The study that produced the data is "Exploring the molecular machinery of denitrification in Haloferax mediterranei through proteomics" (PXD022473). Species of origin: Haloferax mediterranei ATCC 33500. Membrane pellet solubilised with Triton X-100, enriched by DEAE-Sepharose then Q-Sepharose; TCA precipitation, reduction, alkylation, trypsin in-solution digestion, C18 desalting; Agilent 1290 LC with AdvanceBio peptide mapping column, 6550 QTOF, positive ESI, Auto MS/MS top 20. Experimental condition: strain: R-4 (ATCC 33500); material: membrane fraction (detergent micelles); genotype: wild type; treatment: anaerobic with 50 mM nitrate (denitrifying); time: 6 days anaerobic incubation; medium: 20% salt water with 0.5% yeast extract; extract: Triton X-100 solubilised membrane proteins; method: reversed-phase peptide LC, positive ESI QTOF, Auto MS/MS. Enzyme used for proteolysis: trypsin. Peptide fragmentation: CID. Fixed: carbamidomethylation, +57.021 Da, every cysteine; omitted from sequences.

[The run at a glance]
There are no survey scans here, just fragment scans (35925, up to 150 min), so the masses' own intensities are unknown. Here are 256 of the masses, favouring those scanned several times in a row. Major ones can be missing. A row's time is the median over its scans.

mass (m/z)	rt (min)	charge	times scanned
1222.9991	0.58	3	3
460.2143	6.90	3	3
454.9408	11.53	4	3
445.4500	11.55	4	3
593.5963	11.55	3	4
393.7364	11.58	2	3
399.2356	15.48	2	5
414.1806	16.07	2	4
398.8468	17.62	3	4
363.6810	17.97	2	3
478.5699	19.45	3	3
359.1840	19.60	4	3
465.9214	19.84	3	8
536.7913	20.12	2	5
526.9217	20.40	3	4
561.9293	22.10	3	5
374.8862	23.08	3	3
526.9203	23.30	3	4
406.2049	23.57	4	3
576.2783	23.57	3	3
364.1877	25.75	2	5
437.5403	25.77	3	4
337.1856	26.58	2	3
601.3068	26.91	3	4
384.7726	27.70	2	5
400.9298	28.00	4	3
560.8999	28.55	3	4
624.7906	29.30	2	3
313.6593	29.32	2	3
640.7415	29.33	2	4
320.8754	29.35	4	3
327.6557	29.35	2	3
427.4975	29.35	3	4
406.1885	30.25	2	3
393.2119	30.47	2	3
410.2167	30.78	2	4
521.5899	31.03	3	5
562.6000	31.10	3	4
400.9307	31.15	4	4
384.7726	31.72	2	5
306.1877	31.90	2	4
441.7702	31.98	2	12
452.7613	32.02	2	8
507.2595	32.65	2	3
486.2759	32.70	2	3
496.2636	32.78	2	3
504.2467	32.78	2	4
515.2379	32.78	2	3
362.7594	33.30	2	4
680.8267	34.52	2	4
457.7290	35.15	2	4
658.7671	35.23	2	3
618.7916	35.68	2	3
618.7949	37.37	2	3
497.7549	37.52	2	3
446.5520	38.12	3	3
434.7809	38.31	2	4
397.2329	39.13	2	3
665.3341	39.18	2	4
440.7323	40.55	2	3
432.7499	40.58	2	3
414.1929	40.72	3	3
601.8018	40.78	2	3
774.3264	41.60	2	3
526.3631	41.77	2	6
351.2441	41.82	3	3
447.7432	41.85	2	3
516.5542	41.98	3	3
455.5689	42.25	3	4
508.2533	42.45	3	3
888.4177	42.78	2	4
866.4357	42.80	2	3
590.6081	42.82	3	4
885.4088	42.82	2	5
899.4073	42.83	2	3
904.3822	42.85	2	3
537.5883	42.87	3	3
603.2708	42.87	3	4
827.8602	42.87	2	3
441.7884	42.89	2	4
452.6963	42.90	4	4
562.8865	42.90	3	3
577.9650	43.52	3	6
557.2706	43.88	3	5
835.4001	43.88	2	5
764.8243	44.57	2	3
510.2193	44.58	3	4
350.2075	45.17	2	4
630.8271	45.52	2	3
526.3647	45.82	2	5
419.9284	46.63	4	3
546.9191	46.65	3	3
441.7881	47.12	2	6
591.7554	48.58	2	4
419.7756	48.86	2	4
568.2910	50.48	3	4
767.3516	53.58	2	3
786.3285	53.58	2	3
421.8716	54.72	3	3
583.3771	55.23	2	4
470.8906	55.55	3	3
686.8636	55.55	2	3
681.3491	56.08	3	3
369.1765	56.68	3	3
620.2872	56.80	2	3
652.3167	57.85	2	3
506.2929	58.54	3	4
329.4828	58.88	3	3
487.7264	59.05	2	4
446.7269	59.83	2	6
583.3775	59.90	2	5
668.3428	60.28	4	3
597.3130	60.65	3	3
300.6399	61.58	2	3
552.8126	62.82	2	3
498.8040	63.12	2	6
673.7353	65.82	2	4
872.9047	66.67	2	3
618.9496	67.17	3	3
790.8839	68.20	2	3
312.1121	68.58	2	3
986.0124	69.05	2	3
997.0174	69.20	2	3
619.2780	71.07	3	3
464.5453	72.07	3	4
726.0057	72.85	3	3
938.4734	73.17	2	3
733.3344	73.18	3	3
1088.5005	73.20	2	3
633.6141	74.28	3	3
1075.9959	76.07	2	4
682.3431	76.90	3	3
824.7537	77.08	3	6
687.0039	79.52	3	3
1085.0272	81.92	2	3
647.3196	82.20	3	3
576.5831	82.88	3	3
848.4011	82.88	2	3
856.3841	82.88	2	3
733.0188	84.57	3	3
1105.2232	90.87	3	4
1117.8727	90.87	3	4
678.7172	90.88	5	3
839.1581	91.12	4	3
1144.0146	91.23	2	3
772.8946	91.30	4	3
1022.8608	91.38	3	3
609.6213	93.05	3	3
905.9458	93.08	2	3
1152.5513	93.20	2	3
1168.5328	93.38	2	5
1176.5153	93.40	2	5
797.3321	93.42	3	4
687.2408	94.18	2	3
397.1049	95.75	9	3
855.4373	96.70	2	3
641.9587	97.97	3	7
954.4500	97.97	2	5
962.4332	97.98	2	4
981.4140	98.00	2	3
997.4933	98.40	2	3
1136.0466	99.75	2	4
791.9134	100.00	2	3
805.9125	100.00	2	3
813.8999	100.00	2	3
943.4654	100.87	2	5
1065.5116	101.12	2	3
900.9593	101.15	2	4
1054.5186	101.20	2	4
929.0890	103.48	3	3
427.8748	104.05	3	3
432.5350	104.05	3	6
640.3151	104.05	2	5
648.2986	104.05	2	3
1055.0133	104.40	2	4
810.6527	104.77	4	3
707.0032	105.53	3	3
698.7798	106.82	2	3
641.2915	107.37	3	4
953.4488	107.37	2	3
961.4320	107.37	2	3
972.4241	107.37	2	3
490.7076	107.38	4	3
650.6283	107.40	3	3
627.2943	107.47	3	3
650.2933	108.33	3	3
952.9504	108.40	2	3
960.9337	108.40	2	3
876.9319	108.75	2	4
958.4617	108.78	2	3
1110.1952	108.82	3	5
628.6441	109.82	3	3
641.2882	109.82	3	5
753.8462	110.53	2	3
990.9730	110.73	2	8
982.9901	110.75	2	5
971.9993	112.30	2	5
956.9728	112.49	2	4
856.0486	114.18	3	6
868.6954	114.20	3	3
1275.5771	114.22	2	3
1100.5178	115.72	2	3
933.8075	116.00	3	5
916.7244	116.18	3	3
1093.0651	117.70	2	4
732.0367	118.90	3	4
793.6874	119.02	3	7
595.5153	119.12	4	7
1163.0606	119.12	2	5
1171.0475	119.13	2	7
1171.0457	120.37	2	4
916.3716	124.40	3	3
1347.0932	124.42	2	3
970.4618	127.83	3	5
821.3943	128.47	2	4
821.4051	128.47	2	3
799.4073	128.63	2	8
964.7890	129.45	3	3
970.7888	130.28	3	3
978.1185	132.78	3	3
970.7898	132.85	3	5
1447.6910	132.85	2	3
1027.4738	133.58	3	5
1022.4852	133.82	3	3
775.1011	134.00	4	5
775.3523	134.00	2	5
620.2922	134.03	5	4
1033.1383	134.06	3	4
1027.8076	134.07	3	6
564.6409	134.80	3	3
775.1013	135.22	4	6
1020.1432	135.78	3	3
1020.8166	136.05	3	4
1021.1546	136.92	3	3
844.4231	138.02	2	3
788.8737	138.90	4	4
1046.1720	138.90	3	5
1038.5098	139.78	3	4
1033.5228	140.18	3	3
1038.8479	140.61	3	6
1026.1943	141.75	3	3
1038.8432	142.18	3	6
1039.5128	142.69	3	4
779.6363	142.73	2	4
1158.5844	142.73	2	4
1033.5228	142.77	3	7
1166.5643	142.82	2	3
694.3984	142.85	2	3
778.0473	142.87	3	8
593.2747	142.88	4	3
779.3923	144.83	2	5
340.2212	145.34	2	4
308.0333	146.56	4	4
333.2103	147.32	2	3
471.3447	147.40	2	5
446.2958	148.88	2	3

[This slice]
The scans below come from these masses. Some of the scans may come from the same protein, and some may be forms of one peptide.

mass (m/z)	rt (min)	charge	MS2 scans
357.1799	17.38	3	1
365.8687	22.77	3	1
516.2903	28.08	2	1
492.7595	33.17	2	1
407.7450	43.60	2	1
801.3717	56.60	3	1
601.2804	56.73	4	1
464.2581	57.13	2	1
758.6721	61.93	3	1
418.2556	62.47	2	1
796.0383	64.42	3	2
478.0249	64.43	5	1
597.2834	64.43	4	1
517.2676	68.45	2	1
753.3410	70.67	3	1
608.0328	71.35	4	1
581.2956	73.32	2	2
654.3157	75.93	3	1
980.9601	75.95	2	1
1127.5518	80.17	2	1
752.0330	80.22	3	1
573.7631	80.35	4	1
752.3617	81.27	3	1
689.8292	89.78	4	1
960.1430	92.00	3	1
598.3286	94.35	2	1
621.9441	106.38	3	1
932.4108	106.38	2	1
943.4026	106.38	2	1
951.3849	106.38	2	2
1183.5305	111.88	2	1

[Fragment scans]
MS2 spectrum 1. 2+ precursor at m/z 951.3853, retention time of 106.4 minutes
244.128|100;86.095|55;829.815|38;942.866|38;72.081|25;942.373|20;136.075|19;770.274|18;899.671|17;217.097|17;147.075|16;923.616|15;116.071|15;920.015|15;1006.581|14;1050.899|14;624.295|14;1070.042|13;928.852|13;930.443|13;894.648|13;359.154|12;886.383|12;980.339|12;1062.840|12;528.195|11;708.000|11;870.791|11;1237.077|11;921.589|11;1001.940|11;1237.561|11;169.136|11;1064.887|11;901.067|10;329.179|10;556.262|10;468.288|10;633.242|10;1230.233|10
Annotation: 147.08 y1+; 244.13 y2+; 980.34 y8+; 942.37 parent-H2O++; 942.87 parent-NH3++; 86.10 imm(L/I); 136.08 imm(Y)
Call: SDIFSQLMDYAGYEPQ + a calcium ion in place of two protons (+37.947 Da) (site open) - weak
From: Membrane protein (aniA, I3R6M2), if the peptide is right

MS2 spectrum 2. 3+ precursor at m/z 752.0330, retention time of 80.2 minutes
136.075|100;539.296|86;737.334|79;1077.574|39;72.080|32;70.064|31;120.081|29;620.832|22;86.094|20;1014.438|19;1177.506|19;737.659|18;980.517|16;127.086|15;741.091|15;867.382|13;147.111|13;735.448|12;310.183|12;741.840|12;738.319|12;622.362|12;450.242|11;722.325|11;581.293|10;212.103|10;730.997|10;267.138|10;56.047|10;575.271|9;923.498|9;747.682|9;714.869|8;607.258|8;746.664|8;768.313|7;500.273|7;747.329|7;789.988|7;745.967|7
Annotation: 147.11 y1+; 622.36 y6+; 735.45 y7+; 923.50 y9+; 980.52 y10+; 1077.57 y11+; 539.30 y11++; 620.83 y12++; 450.24 b4+; 581.29 b5+; 867.38 b8+; 1014.44 b9+; 1177.51 b10+; 212.10 int. PGG; 70.06 imm(P); 72.08 imm(V); 86.09 imm(L/I); 120.08 imm(F); 136.08 imm(Y)
Call: VNHVMNGDFYPGGMLGGVVYK - very strong
From: Membrane protein (aniA, I3R6M2)

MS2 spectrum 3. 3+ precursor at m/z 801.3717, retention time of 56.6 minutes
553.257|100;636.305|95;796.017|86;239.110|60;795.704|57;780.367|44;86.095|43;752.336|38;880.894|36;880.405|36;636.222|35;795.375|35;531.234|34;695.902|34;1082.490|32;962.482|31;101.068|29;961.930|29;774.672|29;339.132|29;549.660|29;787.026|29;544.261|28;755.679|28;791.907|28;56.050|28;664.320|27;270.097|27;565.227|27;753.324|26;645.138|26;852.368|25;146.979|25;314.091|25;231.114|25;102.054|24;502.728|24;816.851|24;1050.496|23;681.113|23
Annotation: 502.73 y7++; 636.31 y10++; 1082.49 y18++; 755.68 y19+++; 239.11 b2+; 1050.50 y18-CH4SO++; 795.38 parent-H2O+++; 795.70 parent-NH3+++; 86.10 imm(L/I); 102.05 imm(E)
Call: HTIEFTADSEPGIYLM[Oxidation]HCHK - weak
From: Membrane protein (aniA, I3R6M2), if the peptide is right

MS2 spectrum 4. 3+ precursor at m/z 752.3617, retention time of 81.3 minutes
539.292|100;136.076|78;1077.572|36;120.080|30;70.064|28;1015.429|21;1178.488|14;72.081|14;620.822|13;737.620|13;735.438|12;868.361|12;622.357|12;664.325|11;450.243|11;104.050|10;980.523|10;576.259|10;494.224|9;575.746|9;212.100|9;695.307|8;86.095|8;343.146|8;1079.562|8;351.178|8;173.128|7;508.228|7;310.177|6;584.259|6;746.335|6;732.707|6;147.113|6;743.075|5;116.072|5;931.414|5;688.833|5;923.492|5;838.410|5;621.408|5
Relative to scan 2, this peptide measures about 0.99 Da heavier. Shared peaks include scan 2's y1+, y6+, y7+, y9+, y10+, y11+, y11++ and y12++. Shifted by that mass: that scan's b8+ to 868.36, b9+ to 1015.43, b10+ to 1178.49.
Annotation: 147.11 y1+; 310.18 y2+; 622.36 y6+; 735.44 y7+; 923.49 y9+; 980.52 y10+; 1077.57 y11+; 539.29 y11++; 620.82 y12++; 351.18 b3+; 450.24 b4+; 868.36 b8+; 1015.43 b9+; 508.23 b9++; 1178.49 b10+; 695.31 b13++; 70.06 imm(P); 72.08 imm(V); 86.10 imm(L/I); 104.05 imm(M); 120.08 imm(F); 136.08 imm(Y)
Call: VNHVMN[Deamidated]GDFYPGGMLGGVVYK - strong
From: Membrane protein (aniA, I3R6M2)

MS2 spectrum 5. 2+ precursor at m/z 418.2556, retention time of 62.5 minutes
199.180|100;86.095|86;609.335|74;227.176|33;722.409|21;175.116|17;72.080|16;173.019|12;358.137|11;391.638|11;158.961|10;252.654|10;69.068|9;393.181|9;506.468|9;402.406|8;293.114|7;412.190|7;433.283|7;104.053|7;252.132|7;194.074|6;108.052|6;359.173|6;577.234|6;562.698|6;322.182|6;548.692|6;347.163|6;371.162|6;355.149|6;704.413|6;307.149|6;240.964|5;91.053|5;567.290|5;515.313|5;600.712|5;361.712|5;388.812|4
Annotation: 175.12 y1+; 322.18 y2+; 609.34 y5+; 722.41 y6+; 361.71 y6++; 227.18 b2+; 252.65 y4-H2O++; 704.41 y6-H2O+; 199.18 a2+; 86.10 imm(L/I)
Call: ILSSLFR - strong
From: Alpha/beta hydrolase (hydD, I3R523)

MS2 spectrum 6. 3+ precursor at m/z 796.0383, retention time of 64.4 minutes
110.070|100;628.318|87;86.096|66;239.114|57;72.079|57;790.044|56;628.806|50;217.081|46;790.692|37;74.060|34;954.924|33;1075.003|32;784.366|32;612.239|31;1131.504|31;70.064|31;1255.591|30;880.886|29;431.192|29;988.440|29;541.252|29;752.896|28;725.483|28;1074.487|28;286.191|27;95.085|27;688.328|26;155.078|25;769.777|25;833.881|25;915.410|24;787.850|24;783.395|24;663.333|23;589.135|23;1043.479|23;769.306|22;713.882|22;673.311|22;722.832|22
Annotation: 74.06 y1++; 988.44 y7+; 1255.59 y10+; 1074.49 y18++; 239.11 b2+; 628.32 b5+; 915.41 b8+; 1131.50 b10+; 790.04 parent-H2O+++; 217.08 int. SE; 70.06 imm(P); 86.10 imm(L/I); 110.07 imm(H)
Call: HTIEFTADSEPGIYLMHCHK - strong
From: Membrane protein (aniA, I3R6M2)

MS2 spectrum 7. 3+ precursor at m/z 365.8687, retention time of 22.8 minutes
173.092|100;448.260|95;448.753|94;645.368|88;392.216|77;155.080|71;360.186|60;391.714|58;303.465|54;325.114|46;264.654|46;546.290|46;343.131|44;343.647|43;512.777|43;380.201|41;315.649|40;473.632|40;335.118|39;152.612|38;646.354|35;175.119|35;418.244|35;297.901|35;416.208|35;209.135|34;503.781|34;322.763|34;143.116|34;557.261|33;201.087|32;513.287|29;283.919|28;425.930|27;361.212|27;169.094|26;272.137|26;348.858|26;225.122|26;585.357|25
Annotation: 175.12 y1+; 418.24 y4+; 546.29 y5+; 645.37 y6+; 391.71 y7++; 448.26 y8++; 512.78 y9++; 201.09 b2+; 503.78 y9-H2O++; 173.09 a2+; 360.19 parent-NH3+++
Call: AEIHVQGSVR - very strong
From: HTH domain-containing protein (HFX_1636, I3R532)

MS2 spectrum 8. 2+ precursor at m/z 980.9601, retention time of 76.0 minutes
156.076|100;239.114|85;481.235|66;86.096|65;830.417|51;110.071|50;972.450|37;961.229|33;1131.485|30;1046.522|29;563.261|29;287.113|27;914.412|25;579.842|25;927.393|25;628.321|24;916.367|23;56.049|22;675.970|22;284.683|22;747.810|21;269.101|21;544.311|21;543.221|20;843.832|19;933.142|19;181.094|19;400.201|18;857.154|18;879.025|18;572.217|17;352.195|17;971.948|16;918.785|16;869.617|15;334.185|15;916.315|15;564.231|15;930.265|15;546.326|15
Relative to scan 6, the neutral mass is about 425.19 Da lighter. The peaks in common include that scan's b2+, b5+ and b10+. Moved by the same mass: that scan's y7+ to 563.26 (y4+ here), y10+ to 830.42 (y7+ here).
Annotation: 156.08 y1+; 287.11 y2+; 400.20 y3+; 563.26 y4+; 830.42 y7+; 239.11 b2+; 352.20 b3+; 481.24 b4+; 628.32 b5+; 1131.49 b10+; 334.19 b3-H2O+; 971.95 parent-H2O++; 972.45 parent-NH3++; 544.31 int. PGIYL; 86.10 imm(L/I); 110.07 imm(H)
Call: HTIEFTADSEPGIYLMH - very strong
From: Membrane protein (aniA, I3R6M2)

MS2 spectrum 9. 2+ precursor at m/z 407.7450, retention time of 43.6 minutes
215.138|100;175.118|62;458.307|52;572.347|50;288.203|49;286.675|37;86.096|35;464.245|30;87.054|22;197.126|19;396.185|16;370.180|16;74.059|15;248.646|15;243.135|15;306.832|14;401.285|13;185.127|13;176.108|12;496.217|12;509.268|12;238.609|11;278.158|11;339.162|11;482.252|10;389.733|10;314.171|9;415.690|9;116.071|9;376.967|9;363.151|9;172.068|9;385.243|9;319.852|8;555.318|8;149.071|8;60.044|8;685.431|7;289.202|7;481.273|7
Annotation: 175.12 y1+; 288.20 y2+; 401.29 y3+; 458.31 y4+; 572.35 y5+; 286.68 y5++; 685.43 y6+; 243.14 b2+; 555.32 y5-NH3+; 339.16 b3-H2O+; 396.19 b4-H2O+; 509.27 b5-H2O+; 215.14 a2+; 86.10 imm(L/I); 87.05 imm(N)
Call: ELNGILR - very strong
From: Alpha/beta hydrolase (hydD, I3R523)

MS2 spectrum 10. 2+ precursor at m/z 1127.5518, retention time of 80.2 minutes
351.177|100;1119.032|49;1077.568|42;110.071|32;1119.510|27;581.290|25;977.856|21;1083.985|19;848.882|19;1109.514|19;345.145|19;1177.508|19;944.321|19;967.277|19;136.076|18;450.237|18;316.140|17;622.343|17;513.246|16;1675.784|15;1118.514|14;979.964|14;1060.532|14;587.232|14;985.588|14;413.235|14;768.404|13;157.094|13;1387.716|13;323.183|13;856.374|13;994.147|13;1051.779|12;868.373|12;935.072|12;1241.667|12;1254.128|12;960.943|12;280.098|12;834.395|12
The same neutral mass as scan 2, at another charge and at about the same time. Recurring here: that scan's b4+, b5+, b10+ and y11+.
Annotation: 1077.57 y11+; 1387.72 y13+; 351.18 b3+; 450.24 b4+; 581.29 b5+; 1177.51 b10+; 1060.53 y11-NH3+; 323.18 a3+; 1119.03 parent-NH3++; 513.25 int. PGGMLG; 110.07 imm(H); 136.08 imm(Y)
Call: VNHVMNGDFYPGGMLGGVVYK - strong
From: Membrane protein (aniA, I3R6M2)

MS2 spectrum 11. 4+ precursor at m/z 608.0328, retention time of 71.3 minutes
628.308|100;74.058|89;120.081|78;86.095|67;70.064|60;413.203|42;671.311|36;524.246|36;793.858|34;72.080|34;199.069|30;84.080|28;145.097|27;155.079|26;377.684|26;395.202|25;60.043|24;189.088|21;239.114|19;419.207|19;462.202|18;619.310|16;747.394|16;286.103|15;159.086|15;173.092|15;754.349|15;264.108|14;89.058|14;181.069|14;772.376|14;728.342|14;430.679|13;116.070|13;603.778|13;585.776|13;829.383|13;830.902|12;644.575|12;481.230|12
Annotation: 413.20 y6++; 628.31 y10++; 419.21 y10+++; 793.86 y13++; 829.38 y14++; 181.07 b1+; 395.20 b3+; 524.25 b4+; 671.31 b5+; 772.38 b6+; 264.11 b2-H2O+; 754.35 b6-H2O+; 377.68 b6-H2O++; 603.78 parent-NH3++++; 145.10 int. TA-CO; 173.09 int. TA; 70.06 imm(P); 84.08 imm(K-NH3); 86.10 imm(L/I); 120.08 imm(F)
Call: [Carbamyl]-HTIEFTADSEPGIYLMHCHK - very weak
From: Membrane protein (aniA, I3R6M2), if the peptide is right

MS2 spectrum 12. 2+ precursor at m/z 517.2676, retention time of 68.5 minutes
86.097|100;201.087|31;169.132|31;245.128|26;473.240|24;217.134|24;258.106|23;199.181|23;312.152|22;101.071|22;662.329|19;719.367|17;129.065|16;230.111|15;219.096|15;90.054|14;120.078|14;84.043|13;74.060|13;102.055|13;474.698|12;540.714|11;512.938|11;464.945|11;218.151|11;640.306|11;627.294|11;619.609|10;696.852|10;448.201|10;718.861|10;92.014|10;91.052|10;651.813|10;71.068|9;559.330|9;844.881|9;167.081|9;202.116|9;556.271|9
Annotation: 90.05 y1+; 219.10 y2+; 448.20 y4+; 245.13 b2+; 473.24 b4+; 201.09 y2-H2O+; 217.13 a2+; 74.06 imm(T); 84.04 imm(E-H2O); 86.10 imm(L/I); 101.07 imm(Q); 102.06 imm(E)
Call: IMIDLTQEA - very strong
From: Small ribosomal subunit protein eS1 (rps3AR, I3R3R3)

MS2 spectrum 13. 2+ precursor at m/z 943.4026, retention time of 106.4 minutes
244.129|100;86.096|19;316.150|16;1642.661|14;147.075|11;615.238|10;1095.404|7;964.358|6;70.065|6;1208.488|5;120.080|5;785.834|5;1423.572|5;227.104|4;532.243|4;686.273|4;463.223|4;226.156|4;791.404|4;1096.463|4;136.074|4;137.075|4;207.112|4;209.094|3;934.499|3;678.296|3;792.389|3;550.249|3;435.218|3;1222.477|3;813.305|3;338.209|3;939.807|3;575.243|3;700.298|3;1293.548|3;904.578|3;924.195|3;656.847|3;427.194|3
Annotation: 147.08 y1+; 244.13 y2+; 615.24 y5+; 686.27 y6+; 964.36 y8+; 1095.40 y9+; 1208.49 y10+; 1423.57 y12+; 316.15 b3+; 463.22 b4+; 550.25 b5+; 678.30 b6+; 791.40 b7+; 1642.66 b14+; 227.10 y2-NH3+; 532.24 b5-H2O+; 70.07 imm(P); 86.10 imm(L/I); 120.08 imm(F); 136.07 imm(Y)
Call: SDIFSQLMDYAGYEPQ + a sodium ion in place of a proton (+21.982 Da) (site open) - strong
From: Membrane protein (aniA, I3R6M2)

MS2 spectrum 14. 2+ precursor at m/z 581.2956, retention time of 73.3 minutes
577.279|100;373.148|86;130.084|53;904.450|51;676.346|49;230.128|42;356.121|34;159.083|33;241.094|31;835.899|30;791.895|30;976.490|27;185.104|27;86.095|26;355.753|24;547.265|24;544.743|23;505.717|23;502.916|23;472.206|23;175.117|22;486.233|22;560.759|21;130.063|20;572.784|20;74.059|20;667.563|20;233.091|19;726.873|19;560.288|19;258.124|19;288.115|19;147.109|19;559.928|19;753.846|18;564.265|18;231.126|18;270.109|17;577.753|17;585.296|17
Annotation: 175.12 y1+; 577.28 y5+; 676.35 y6+; 904.45 y8+; 258.12 b2+; 373.15 b3+; 486.23 b4+; 585.30 b5+; 230.13 a2+; 572.78 parent-NH3++; 86.10 imm(L/I)
Call: WADIVAEMAR - strong
From: Alpha/beta hydrolase (hydD, I3R523)

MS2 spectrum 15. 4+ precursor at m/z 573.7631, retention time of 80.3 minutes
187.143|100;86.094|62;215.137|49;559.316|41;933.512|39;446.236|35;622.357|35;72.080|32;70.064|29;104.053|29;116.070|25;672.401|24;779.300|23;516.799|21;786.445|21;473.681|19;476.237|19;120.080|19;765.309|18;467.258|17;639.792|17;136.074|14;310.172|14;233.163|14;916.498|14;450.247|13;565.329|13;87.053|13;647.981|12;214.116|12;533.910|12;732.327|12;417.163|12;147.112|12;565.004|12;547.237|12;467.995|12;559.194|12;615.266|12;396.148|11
Annotation: 147.11 y1+; 310.17 y2+; 565.33 y5+; 622.36 y6+; 214.12 b2+; 450.25 b4+; 779.30 b14++; 70.06 imm(P); 72.08 imm(V); 86.09 imm(L/I); 104.05 imm(M); 120.08 imm(F); 136.07 imm(Y)
Call: VNHVMNGDFYPGGMLGGVVYK, carrying a calcium ion in place of two protons (+37.947 Da) at an undetermined site - weak
From: Membrane protein (aniA, I3R6M2), if the peptide is right

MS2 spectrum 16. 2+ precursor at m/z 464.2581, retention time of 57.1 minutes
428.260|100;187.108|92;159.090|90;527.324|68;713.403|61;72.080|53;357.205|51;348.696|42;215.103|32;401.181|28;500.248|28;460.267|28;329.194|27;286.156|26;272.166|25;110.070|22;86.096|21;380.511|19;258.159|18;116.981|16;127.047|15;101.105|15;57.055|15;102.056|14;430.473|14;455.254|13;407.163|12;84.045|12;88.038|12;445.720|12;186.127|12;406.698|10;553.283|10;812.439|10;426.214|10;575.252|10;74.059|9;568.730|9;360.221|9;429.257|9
Annotation: 329.19 y3+; 428.26 y4+; 527.32 y5+; 713.40 y6+; 357.21 y6++; 215.10 b2+; 401.18 b3+; 500.25 b4+; 812.44 b7+; 348.70 y6-NH3++; 88.04 a1+; 187.11 a2+; 455.25 parent-H2O++; 258.16 int. VW-CO; 286.16 int. VW; 72.08 imm(V); 159.09 imm(W)
Call: DVWVVGRP - very strong
From: Alpha/beta hydrolase (hydD, I3R523)

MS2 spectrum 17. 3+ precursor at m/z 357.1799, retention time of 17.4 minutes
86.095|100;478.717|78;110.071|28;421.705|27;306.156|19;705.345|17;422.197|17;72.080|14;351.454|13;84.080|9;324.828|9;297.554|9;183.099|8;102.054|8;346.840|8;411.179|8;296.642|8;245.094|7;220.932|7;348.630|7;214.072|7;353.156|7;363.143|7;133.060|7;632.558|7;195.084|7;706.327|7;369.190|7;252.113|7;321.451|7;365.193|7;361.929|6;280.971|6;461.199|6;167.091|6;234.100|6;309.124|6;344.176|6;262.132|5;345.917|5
Annotation: 306.16 y2+; 705.35 y6+; 421.71 y7++; 478.72 y9++; 365.19 b4+; 183.10 b4++; 72.08 imm(V); 86.10 imm(L/I); 102.05 imm(E); 110.07 imm(H)
Call: LGGHGENVMR - strong
From: Alpha/beta hydrolase (hydD, I3R523)

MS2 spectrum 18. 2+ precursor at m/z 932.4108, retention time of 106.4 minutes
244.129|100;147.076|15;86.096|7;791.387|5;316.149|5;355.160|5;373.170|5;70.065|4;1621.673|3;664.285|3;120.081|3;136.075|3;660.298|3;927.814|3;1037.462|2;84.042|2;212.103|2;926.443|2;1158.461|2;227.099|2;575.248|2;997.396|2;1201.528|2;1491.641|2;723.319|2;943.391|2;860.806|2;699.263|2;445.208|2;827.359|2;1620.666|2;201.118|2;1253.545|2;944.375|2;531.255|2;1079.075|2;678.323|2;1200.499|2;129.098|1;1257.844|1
Against scan 13, the neutral mass is about 21.98 Da lighter. The peaks in common include that scan's b3+, b7+, y1+ and y2+. Moved by the same mass: that scan's b14+ to 1620.67, y6+ to 664.29.
Annotation: 147.08 y1+; 244.13 y2+; 373.17 y3+; 664.29 y6+; 827.36 y7+; 316.15 b3+; 791.39 b7+; 1037.46 b9+; 1491.64 b13+; 1620.67 b14+; 227.10 y2-NH3+; 355.16 y3-H2O+; 575.25 y5-H2O+; 445.21 b4-H2O+; 660.30 b6-H2O+; 1253.55 b11-H2O+; 70.07 imm(P); 86.10 imm(L/I); 120.08 imm(F); 136.08 imm(Y)
Call: SDIFSQLMDYAGYEPQ - strong
From: Membrane protein (aniA, I3R6M2)

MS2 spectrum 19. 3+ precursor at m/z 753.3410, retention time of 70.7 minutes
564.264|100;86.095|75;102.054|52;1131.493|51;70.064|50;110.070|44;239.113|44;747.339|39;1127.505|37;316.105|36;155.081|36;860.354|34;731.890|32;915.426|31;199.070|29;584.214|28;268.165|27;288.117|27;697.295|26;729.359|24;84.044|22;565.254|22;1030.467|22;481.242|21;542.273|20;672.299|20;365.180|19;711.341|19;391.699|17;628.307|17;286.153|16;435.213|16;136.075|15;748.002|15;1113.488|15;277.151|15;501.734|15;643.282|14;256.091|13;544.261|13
Relative to scan 6, the neutral mass is about 128.09 Da lighter. Shared peaks include that scan's b2+, b5+, b8+ and b10+. Moved by the same mass: scan 6's y7+ to 860.35 (y6+ here), y10+ to 1127.51 (y9+ here).
Annotation: 316.11 y2+; 584.21 y4+; 697.30 y5+; 860.35 y6+; 1030.47 y8+; 1127.51 y9+; 564.26 y9++; 672.30 y11++; 239.11 b2+; 481.24 b4+; 628.31 b5+; 729.36 b6+; 365.18 b6++; 915.43 b8+; 501.73 b9++; 1131.49 b10+; 643.28 b12++; 711.34 b6-H2O+; 391.70 b7-H2O++; 1113.49 b10-H2O+; 747.34 parent-H2O+++; 155.08 int. PG; 268.17 int. PGI; 288.12 int. TAD; 70.06 imm(P); 84.04 imm(E-H2O); 86.10 imm(L/I); 102.05 imm(E); 110.07 imm(H); 136.08 imm(Y)
Call: HTIEFTADSEPGIYLMHCH - very strong
From: Membrane protein (aniA, I3R6M2)

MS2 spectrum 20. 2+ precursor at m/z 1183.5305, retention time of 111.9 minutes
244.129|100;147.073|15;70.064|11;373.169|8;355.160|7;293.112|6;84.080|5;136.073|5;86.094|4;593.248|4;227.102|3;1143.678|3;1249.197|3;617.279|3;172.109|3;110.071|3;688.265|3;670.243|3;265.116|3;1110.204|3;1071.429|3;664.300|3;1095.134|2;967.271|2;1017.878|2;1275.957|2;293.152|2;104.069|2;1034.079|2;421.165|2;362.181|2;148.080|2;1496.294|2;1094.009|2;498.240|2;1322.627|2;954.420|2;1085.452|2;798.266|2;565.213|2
Annotation: 244.13 y2+; 373.17 y3+; 593.25 y5+; 664.30 y6+; 227.10 y2-NH3+; 355.16 y3-H2O+; 688.27 b6-NH3+; 265.12 int. YE-CO; 293.11 int. YE; 70.06 imm(P); 84.08 imm(K-NH3); 86.09 imm(L/I); 136.07 imm(Y)
Call: [Carbamyl]-EAMKSDIFSQLMDYAGYEPQ - very weak; or EAMK[Carbamyl]SDIFSQLMDYAGYEPQ - very weak
From: Membrane protein (aniA, I3R6M2), if the peptide is right

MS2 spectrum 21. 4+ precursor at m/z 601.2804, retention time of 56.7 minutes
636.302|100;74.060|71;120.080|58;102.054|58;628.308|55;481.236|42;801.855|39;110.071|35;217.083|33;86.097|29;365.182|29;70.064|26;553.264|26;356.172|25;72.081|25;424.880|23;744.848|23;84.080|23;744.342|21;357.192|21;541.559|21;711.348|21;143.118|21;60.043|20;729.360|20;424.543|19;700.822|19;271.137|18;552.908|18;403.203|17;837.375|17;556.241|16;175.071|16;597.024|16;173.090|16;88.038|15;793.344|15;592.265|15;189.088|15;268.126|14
Against scan 19, the neutral mass is about 144.09 Da heavier. Recurring here: that scan's b4+, b5+, b6+ and b6++. Moved by the same mass, divided by the ion's charge: that scan's y9++ to 636.30 (y10++ here), y11++ to 744.34 (y12++ here).
Annotation: 74.06 y1++; 636.30 y10++; 424.54 y10+++; 700.82 y11++; 744.34 y12++; 801.86 y13++; 837.38 y14++; 592.27 y15+++; 481.24 b4+; 628.31 b5+; 729.36 b6+; 365.18 b6++; 793.34 y13-NH3++; 711.35 b6-H2O+; 356.17 b6-H2O++; 597.02 parent-NH3++++; 189.09 int. SE-CO; 217.08 int. SE; 60.04 imm(S); 70.06 imm(P); 84.08 imm(K-NH3); 86.10 imm(L/I); 102.05 imm(E); 110.07 imm(H); 120.08 imm(F); 424.88 y10+++ M+1; 744.85 y12++ M+1
Call: HTIEFTADSEPGIYLM[Oxidation]HCHK - strong
From: Membrane protein (aniA, I3R6M2)

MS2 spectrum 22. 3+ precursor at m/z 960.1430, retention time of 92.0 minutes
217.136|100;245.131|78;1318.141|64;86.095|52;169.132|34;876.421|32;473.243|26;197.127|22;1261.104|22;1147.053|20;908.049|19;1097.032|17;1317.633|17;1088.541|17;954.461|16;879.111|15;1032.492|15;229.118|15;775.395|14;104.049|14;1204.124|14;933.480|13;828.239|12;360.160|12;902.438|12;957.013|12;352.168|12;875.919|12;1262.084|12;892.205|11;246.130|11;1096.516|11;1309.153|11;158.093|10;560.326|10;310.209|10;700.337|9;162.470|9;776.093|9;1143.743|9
Annotation: 775.40 y7+; 875.92 y16++; 1032.49 y19++; 1096.52 y20++; 1147.05 y21++; 1261.10 y23++; 1317.63 y24++; 245.13 b2+; 473.24 b4+; 158.09 y1-NH3+; 1309.15 y24-NH3++; 217.14 a2+; 954.46 parent-NH3+++; 229.12 int. ID; 360.16 int. MID; 86.10 imm(L/I)
Call: IMIDLTQEAITGHTYDSLTESVVEGR - strong
From: Small ribosomal subunit protein eS1 (rps3AR, I3R3R3)

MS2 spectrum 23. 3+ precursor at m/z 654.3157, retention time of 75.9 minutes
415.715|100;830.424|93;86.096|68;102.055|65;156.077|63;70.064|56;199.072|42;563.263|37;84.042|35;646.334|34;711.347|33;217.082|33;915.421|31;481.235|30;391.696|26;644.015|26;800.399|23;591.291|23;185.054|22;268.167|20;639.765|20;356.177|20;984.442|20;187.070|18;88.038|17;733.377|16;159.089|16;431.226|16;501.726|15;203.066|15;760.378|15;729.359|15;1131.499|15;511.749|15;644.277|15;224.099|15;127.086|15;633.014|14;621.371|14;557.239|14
The same neutral mass as scan 8, in a different charge state and at about the same time. Recurring here: that scan's b4+, b10+, y1+, y4+ and y7+.
Annotation: 156.08 y1+; 563.26 y4+; 733.38 y6+; 830.42 y7+; 415.72 y7++; 481.24 b4+; 729.36 b6+; 800.40 b7+; 915.42 b8+; 501.73 b9++; 1131.50 b10+; 711.35 b6-H2O+; 356.18 b6-H2O++; 391.70 b7-H2O++; 984.44 b9-H2O+; 557.24 b10-H2O++; 187.07 int. AD; 199.07 int. SE-H2O; 203.07 int. DS; 217.08 int. SE; 268.17 int. PGI; 431.23 int. PGIY; 70.06 imm(P); 86.10 imm(L/I); 102.06 imm(E)
Call: HTIEFTADSEPGIYLMH - strong
From: Membrane protein (aniA, I3R6M2)

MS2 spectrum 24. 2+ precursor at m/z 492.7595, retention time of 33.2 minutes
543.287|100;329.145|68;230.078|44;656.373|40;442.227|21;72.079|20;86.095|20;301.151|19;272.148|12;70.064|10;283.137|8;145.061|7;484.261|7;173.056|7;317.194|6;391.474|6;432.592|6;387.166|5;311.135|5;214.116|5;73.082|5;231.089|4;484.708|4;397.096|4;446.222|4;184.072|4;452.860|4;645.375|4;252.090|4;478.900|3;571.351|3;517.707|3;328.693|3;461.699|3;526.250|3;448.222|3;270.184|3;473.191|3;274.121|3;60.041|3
Annotation: 317.19 y3+; 543.29 y5+; 272.15 y5++; 656.37 y6+; 328.69 y6++; 173.06 b2+; 230.08 b3+; 329.15 b4+; 442.23 b5+; 311.14 b4-H2O+; 145.06 a2+; 301.15 a4+; 70.06 imm(P); 72.08 imm(V); 86.10 imm(L/I); 73.08 imm(V) M+1
Call: DGGVIPEAAR - very strong
From: Membrane protein (aniA, I3R6M2)

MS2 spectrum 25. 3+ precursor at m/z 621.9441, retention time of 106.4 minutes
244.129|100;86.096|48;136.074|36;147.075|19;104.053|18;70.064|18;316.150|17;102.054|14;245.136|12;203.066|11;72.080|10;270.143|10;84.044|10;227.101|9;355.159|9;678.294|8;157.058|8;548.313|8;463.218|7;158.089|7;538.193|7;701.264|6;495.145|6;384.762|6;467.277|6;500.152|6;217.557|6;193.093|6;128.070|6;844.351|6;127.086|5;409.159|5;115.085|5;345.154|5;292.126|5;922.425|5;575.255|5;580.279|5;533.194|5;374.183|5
The same neutral mass as scan 18, at another charge and at about the same time. The peaks in common include scan 18's b3+, y1+ and y2+.
Annotation: 147.08 y1+; 244.13 y2+; 203.07 b2+; 316.15 b3+; 463.22 b4+; 922.43 b8+; 227.10 y2-NH3+; 355.16 y3-H2O+; 292.13 int. YAG; 70.06 imm(P); 84.04 imm(E-H2O); 86.10 imm(L/I); 102.05 imm(E); 104.05 imm(M); 136.07 imm(Y)
Call: SDIFSQLMDYAGYEPQ - strong
From: Membrane protein (aniA, I3R6M2)

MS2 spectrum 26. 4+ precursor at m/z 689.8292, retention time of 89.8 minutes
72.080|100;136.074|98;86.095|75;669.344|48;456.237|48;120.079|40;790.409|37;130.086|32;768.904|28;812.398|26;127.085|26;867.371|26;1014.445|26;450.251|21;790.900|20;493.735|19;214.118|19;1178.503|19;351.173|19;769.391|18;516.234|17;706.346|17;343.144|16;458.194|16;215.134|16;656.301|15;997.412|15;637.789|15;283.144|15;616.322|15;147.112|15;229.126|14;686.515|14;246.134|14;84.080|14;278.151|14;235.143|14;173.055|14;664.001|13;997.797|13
Annotation: 147.11 y1+; 278.15 y2+; 812.40 y6+; 456.24 y7++; 790.41 y15++; 214.12 b2+; 351.17 b3+; 450.25 b4+; 867.37 b8+; 1014.45 b9+; 637.79 b11++; 130.09 y1-NH3+; 997.41 b9-NH3+; 173.06 int. GD; 343.14 int. PGGM; 72.08 imm(V); 84.08 imm(K-NH3); 86.10 imm(L/I); 120.08 imm(F); 136.07 imm(Y)
Call: VNHVMNGDFYPGGMLGGVVYK[Carbamyl]EAMK - very weak
From: Membrane protein (aniA, I3R6M2), if the peptide is right

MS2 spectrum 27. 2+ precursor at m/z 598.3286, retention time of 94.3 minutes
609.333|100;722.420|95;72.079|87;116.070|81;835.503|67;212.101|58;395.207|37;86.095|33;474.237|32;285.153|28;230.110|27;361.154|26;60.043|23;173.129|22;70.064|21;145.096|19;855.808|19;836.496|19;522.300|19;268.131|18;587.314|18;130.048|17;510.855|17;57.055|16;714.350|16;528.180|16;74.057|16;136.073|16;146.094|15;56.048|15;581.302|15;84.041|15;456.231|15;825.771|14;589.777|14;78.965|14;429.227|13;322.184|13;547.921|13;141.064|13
Relative to scan 5, this peptide measures about 360.15 Da heavier. The peaks in common include that scan's y2+, y5+ and y6+. Shifted by that mass: scan 5's b2+ to 587.31 (b6+ here).
Annotation: 322.18 y2+; 522.30 y4+; 609.33 y5+; 722.42 y6+; 835.50 y7+; 230.11 b3+; 361.15 b4+; 474.24 b5+; 587.31 b6+; 141.06 b2-H2O+; 212.10 b3-H2O+; 456.23 b5-H2O+; 60.04 imm(S); 86.10 imm(L/I)
Call: GTAMILSSLFR - very strong
From: Alpha/beta hydrolase (hydD, I3R523)

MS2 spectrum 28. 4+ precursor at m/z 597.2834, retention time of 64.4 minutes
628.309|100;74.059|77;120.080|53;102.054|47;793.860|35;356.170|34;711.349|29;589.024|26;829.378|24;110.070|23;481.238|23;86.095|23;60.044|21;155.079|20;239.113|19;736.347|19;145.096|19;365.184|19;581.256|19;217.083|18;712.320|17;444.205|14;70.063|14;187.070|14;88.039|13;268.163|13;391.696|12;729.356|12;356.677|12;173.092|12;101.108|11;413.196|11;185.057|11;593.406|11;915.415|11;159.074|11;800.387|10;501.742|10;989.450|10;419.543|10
Same neutral mass as scan 6, at another charge and at about the same time. Shared peaks include scan 6's b2+, b5+, b8+ and y1++.
Annotation: 74.06 y1++; 444.21 y3+; 581.26 y4+; 413.20 y6++; 736.35 y12++; 793.86 y13++; 829.38 y14++; 239.11 b2+; 481.24 b4+; 628.31 b5+; 729.36 b6+; 365.18 b6++; 800.39 b7+; 915.42 b8+; 711.35 b6-H2O+; 356.17 b6-H2O++; 391.70 b7-H2O++; 145.10 int. TA-CO; 173.09 int. TA; 187.07 int. AD; 217.08 int. SE; 268.16 int. PGI; 60.04 imm(S); 70.06 imm(P); 86.10 imm(L/I); 88.04 imm(D); 101.11 imm(K); 102.05 imm(E); 110.07 imm(H); 120.08 imm(F)
Call: HTIEFTADSEPGIYLMHCHK - very strong
From: Membrane protein (aniA, I3R6M2)

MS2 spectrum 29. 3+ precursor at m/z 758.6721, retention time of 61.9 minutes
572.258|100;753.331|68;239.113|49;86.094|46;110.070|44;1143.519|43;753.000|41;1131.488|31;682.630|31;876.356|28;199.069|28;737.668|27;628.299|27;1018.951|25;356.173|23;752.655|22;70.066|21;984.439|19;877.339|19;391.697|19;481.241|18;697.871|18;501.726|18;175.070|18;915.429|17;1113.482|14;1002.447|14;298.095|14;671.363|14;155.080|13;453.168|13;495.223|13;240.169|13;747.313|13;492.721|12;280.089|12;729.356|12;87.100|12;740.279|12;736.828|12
Compared with scan 19, the neutral mass is about 15.99 Da heavier. Shared peaks include that scan's b2+, b4+, b5+, b6+, b8+, b9++ and b10+. Moved by the same mass, divided by the ion's charge: that scan's y6+ to 876.36, y9+ to 1143.52, y9++ to 572.26.
Annotation: 453.17 y3+; 876.36 y6+; 495.22 y7++; 1143.52 y9+; 572.26 y9++; 239.11 b2+; 481.24 b4+; 628.30 b5+; 729.36 b6+; 915.43 b8+; 1002.45 b9+; 501.73 b9++; 1131.49 b10+; 298.10 y2-H2O+; 356.17 b6-H2O++; 391.70 b7-H2O++; 984.44 b9-H2O+; 492.72 b9-H2O++; 1113.48 b10-H2O+; 752.66 parent-H2O+++; 753.00 parent-NH3+++; 155.08 int. PG; 70.07 imm(P); 86.09 imm(L/I); 110.07 imm(H); 753.33 parent-NH3+++ M+1
Call: HTIEFTADSEPGIYLM[Oxidation]HCH - very strong
From: Membrane protein (aniA, I3R6M2)

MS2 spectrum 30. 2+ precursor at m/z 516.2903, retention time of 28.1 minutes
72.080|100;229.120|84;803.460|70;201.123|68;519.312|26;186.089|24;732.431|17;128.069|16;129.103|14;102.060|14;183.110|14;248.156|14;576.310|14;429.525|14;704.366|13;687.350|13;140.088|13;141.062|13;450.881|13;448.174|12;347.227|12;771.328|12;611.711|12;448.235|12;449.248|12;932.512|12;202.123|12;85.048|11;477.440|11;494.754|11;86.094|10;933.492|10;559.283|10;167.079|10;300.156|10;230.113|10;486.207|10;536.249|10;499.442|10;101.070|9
Annotation: 248.16 y2+; 347.23 y3+; 519.31 y5+; 732.43 y7+; 803.46 y8+; 932.51 y9+; 229.12 b2+; 300.16 b3+; 129.10 y1-H2O+; 201.12 a2+; 186.09 int. AN; 72.08 imm(V)
Call: VEANVTAVTK - very strong
From: Small ribosomal subunit protein eS1 (rps3AR, I3R3R3)

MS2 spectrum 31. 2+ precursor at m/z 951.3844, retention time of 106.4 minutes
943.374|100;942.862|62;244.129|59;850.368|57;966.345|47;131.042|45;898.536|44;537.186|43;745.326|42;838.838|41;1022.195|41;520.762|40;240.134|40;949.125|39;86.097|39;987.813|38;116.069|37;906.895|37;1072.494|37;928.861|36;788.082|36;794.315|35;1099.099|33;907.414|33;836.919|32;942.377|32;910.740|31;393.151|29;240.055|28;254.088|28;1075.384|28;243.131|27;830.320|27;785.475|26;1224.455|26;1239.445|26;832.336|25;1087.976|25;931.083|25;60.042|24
Annotation: 244.13 y2+; 1224.46 y10+; 942.38 parent-H2O++; 942.86 parent-NH3++; 86.10 imm(L/I)
Call: SDIFSQLMDYAGYEPQ with a calcium ion in place of two protons (+37.947 Da) (unlocalised) - weak
From: Membrane protein (aniA, I3R6M2), if the peptide is right

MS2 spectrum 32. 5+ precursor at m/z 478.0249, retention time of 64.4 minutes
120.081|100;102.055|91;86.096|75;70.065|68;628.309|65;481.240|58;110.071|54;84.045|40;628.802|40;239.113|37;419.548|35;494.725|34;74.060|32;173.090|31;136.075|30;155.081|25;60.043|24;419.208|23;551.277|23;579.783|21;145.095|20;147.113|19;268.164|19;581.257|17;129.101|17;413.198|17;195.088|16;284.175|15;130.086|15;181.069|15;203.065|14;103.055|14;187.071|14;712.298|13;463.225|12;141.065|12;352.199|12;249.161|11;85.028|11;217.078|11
The same neutral mass as scan 6, at another charge and at about the same time. Shared peaks include scan 6's b2+, b5+ and y1++.
Annotation: 147.11 y1+; 74.06 y1++; 284.18 y2+; 581.26 y4+; 712.30 y5+; 413.20 y6++; 494.73 y7++; 551.28 y8++; 579.78 y9++; 419.21 y10+++; 239.11 b2+; 352.20 b3+; 481.24 b4+; 628.31 b5+; 129.10 y1-H2O+; 130.09 y1-NH3+; 463.23 b4-H2O+; 155.08 int. PG; 187.07 int. AD; 203.07 int. DS; 268.16 int. PGI; 70.07 imm(P); 84.05 imm(E-H2O); 86.10 imm(L/I); 102.06 imm(E); 110.07 imm(H); 120.08 imm(F); 136.08 imm(Y)
Call: HTIEFTADSEPGIYLMHCHK - very strong
From: Membrane protein (aniA, I3R6M2)

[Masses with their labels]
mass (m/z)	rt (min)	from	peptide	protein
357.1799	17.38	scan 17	LGGHGENVMR	hydD
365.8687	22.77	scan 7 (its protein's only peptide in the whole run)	AEIHVQGSVR	HTH domain-containing protein (I3R532) (rests on one peptide)
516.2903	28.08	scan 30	VEANVTAVTK	rps3AR
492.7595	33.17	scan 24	DGGVIPEAAR	aniA
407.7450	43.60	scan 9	ELNGILR	hydD
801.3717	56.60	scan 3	HTIEFTADSEPGIYLM[Oxidation]HCHK (uncertain)	aniA, if the peptide is right
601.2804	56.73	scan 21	HTIEFTADSEPGIYLM[Oxidation]HCHK	aniA
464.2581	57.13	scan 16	DVWVVGRP	hydD
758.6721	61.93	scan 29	HTIEFTADSEPGIYLM[Oxidation]HCH	aniA
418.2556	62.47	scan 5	ILSSLFR	hydD
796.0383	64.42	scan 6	HTIEFTADSEPGIYLMHCHK	aniA
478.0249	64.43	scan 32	HTIEFTADSEPGIYLMHCHK	aniA
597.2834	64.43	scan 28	HTIEFTADSEPGIYLMHCHK	aniA
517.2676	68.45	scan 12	IMIDLTQEA	rps3AR
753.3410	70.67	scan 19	HTIEFTADSEPGIYLMHCH	aniA
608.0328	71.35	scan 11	[Carbamyl]-HTIEFTADSEPGIYLMHCHK (only a guess)	aniA, if the peptide is right
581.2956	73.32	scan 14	WADIVAEMAR	hydD
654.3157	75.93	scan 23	HTIEFTADSEPGIYLMH	aniA
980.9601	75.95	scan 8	HTIEFTADSEPGIYLMH	aniA
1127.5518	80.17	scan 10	VNHVMNGDFYPGGMLGGVVYK	aniA
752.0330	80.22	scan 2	VNHVMNGDFYPGGMLGGVVYK	aniA
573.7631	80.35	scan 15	VNHVMNGDFYPGGMLGGVVYK with a calcium ion in place of two protons (+37.947 Da) (unlocalised) (only a guess)	aniA, if the peptide is right
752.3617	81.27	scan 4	VNHVMN[Deamidated]GDFYPGGMLGGVVYK	aniA
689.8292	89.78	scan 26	VNHVMNGDFYPGGMLGGVVYK[Carbamyl]EAMK (only a guess)	aniA, if the peptide is right
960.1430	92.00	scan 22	IMIDLTQEAITGHTYDSLTESVVEGR	rps3AR
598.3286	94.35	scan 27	GTAMILSSLFR	hydD
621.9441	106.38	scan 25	SDIFSQLMDYAGYEPQ	aniA
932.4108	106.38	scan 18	SDIFSQLMDYAGYEPQ	aniA
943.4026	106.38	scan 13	SDIFSQLMDYAGYEPQ and a sodium ion in place of a proton (+21.982 Da), position not fixed by the fragments	aniA
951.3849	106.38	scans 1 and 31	SDIFSQLMDYAGYEPQ plus a calcium ion in place of two protons (+37.947 Da), site not determined (only a guess)	aniA, if the peptide is right
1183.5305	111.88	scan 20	[Carbamyl]-EAMKSDIFSQLMDYAGYEPQ (only a guess)	aniA, if the peptide is right

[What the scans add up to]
- Scans 2, 4, 6, 8, 10, 13, 18, 19, 21, 23, 24, 25, 28, 29 and 32: 6 peptides of Membrane protein (aniA, I3R6M2). These scans cover residues 303-312, 326-366 and 371-386 of its 386 residues. Scans 1, 3, 11, 15, 20, 26 and 31 may belong here too.
- Scans 5, 9, 14, 16, 17 and 27: 6 peptides of Alpha/beta hydrolase (hydD, I3R523). These scans cover residues 43-53, 59-66, 129-138, 149-158 and 258-264 of its 277 residues.
- Scans 12, 22 and 30: 3 peptides of Small ribosomal subunit protein eS1 (rps3AR, I3R3R3). These scans cover residues 100-109 and 137-162 of its 218 residues.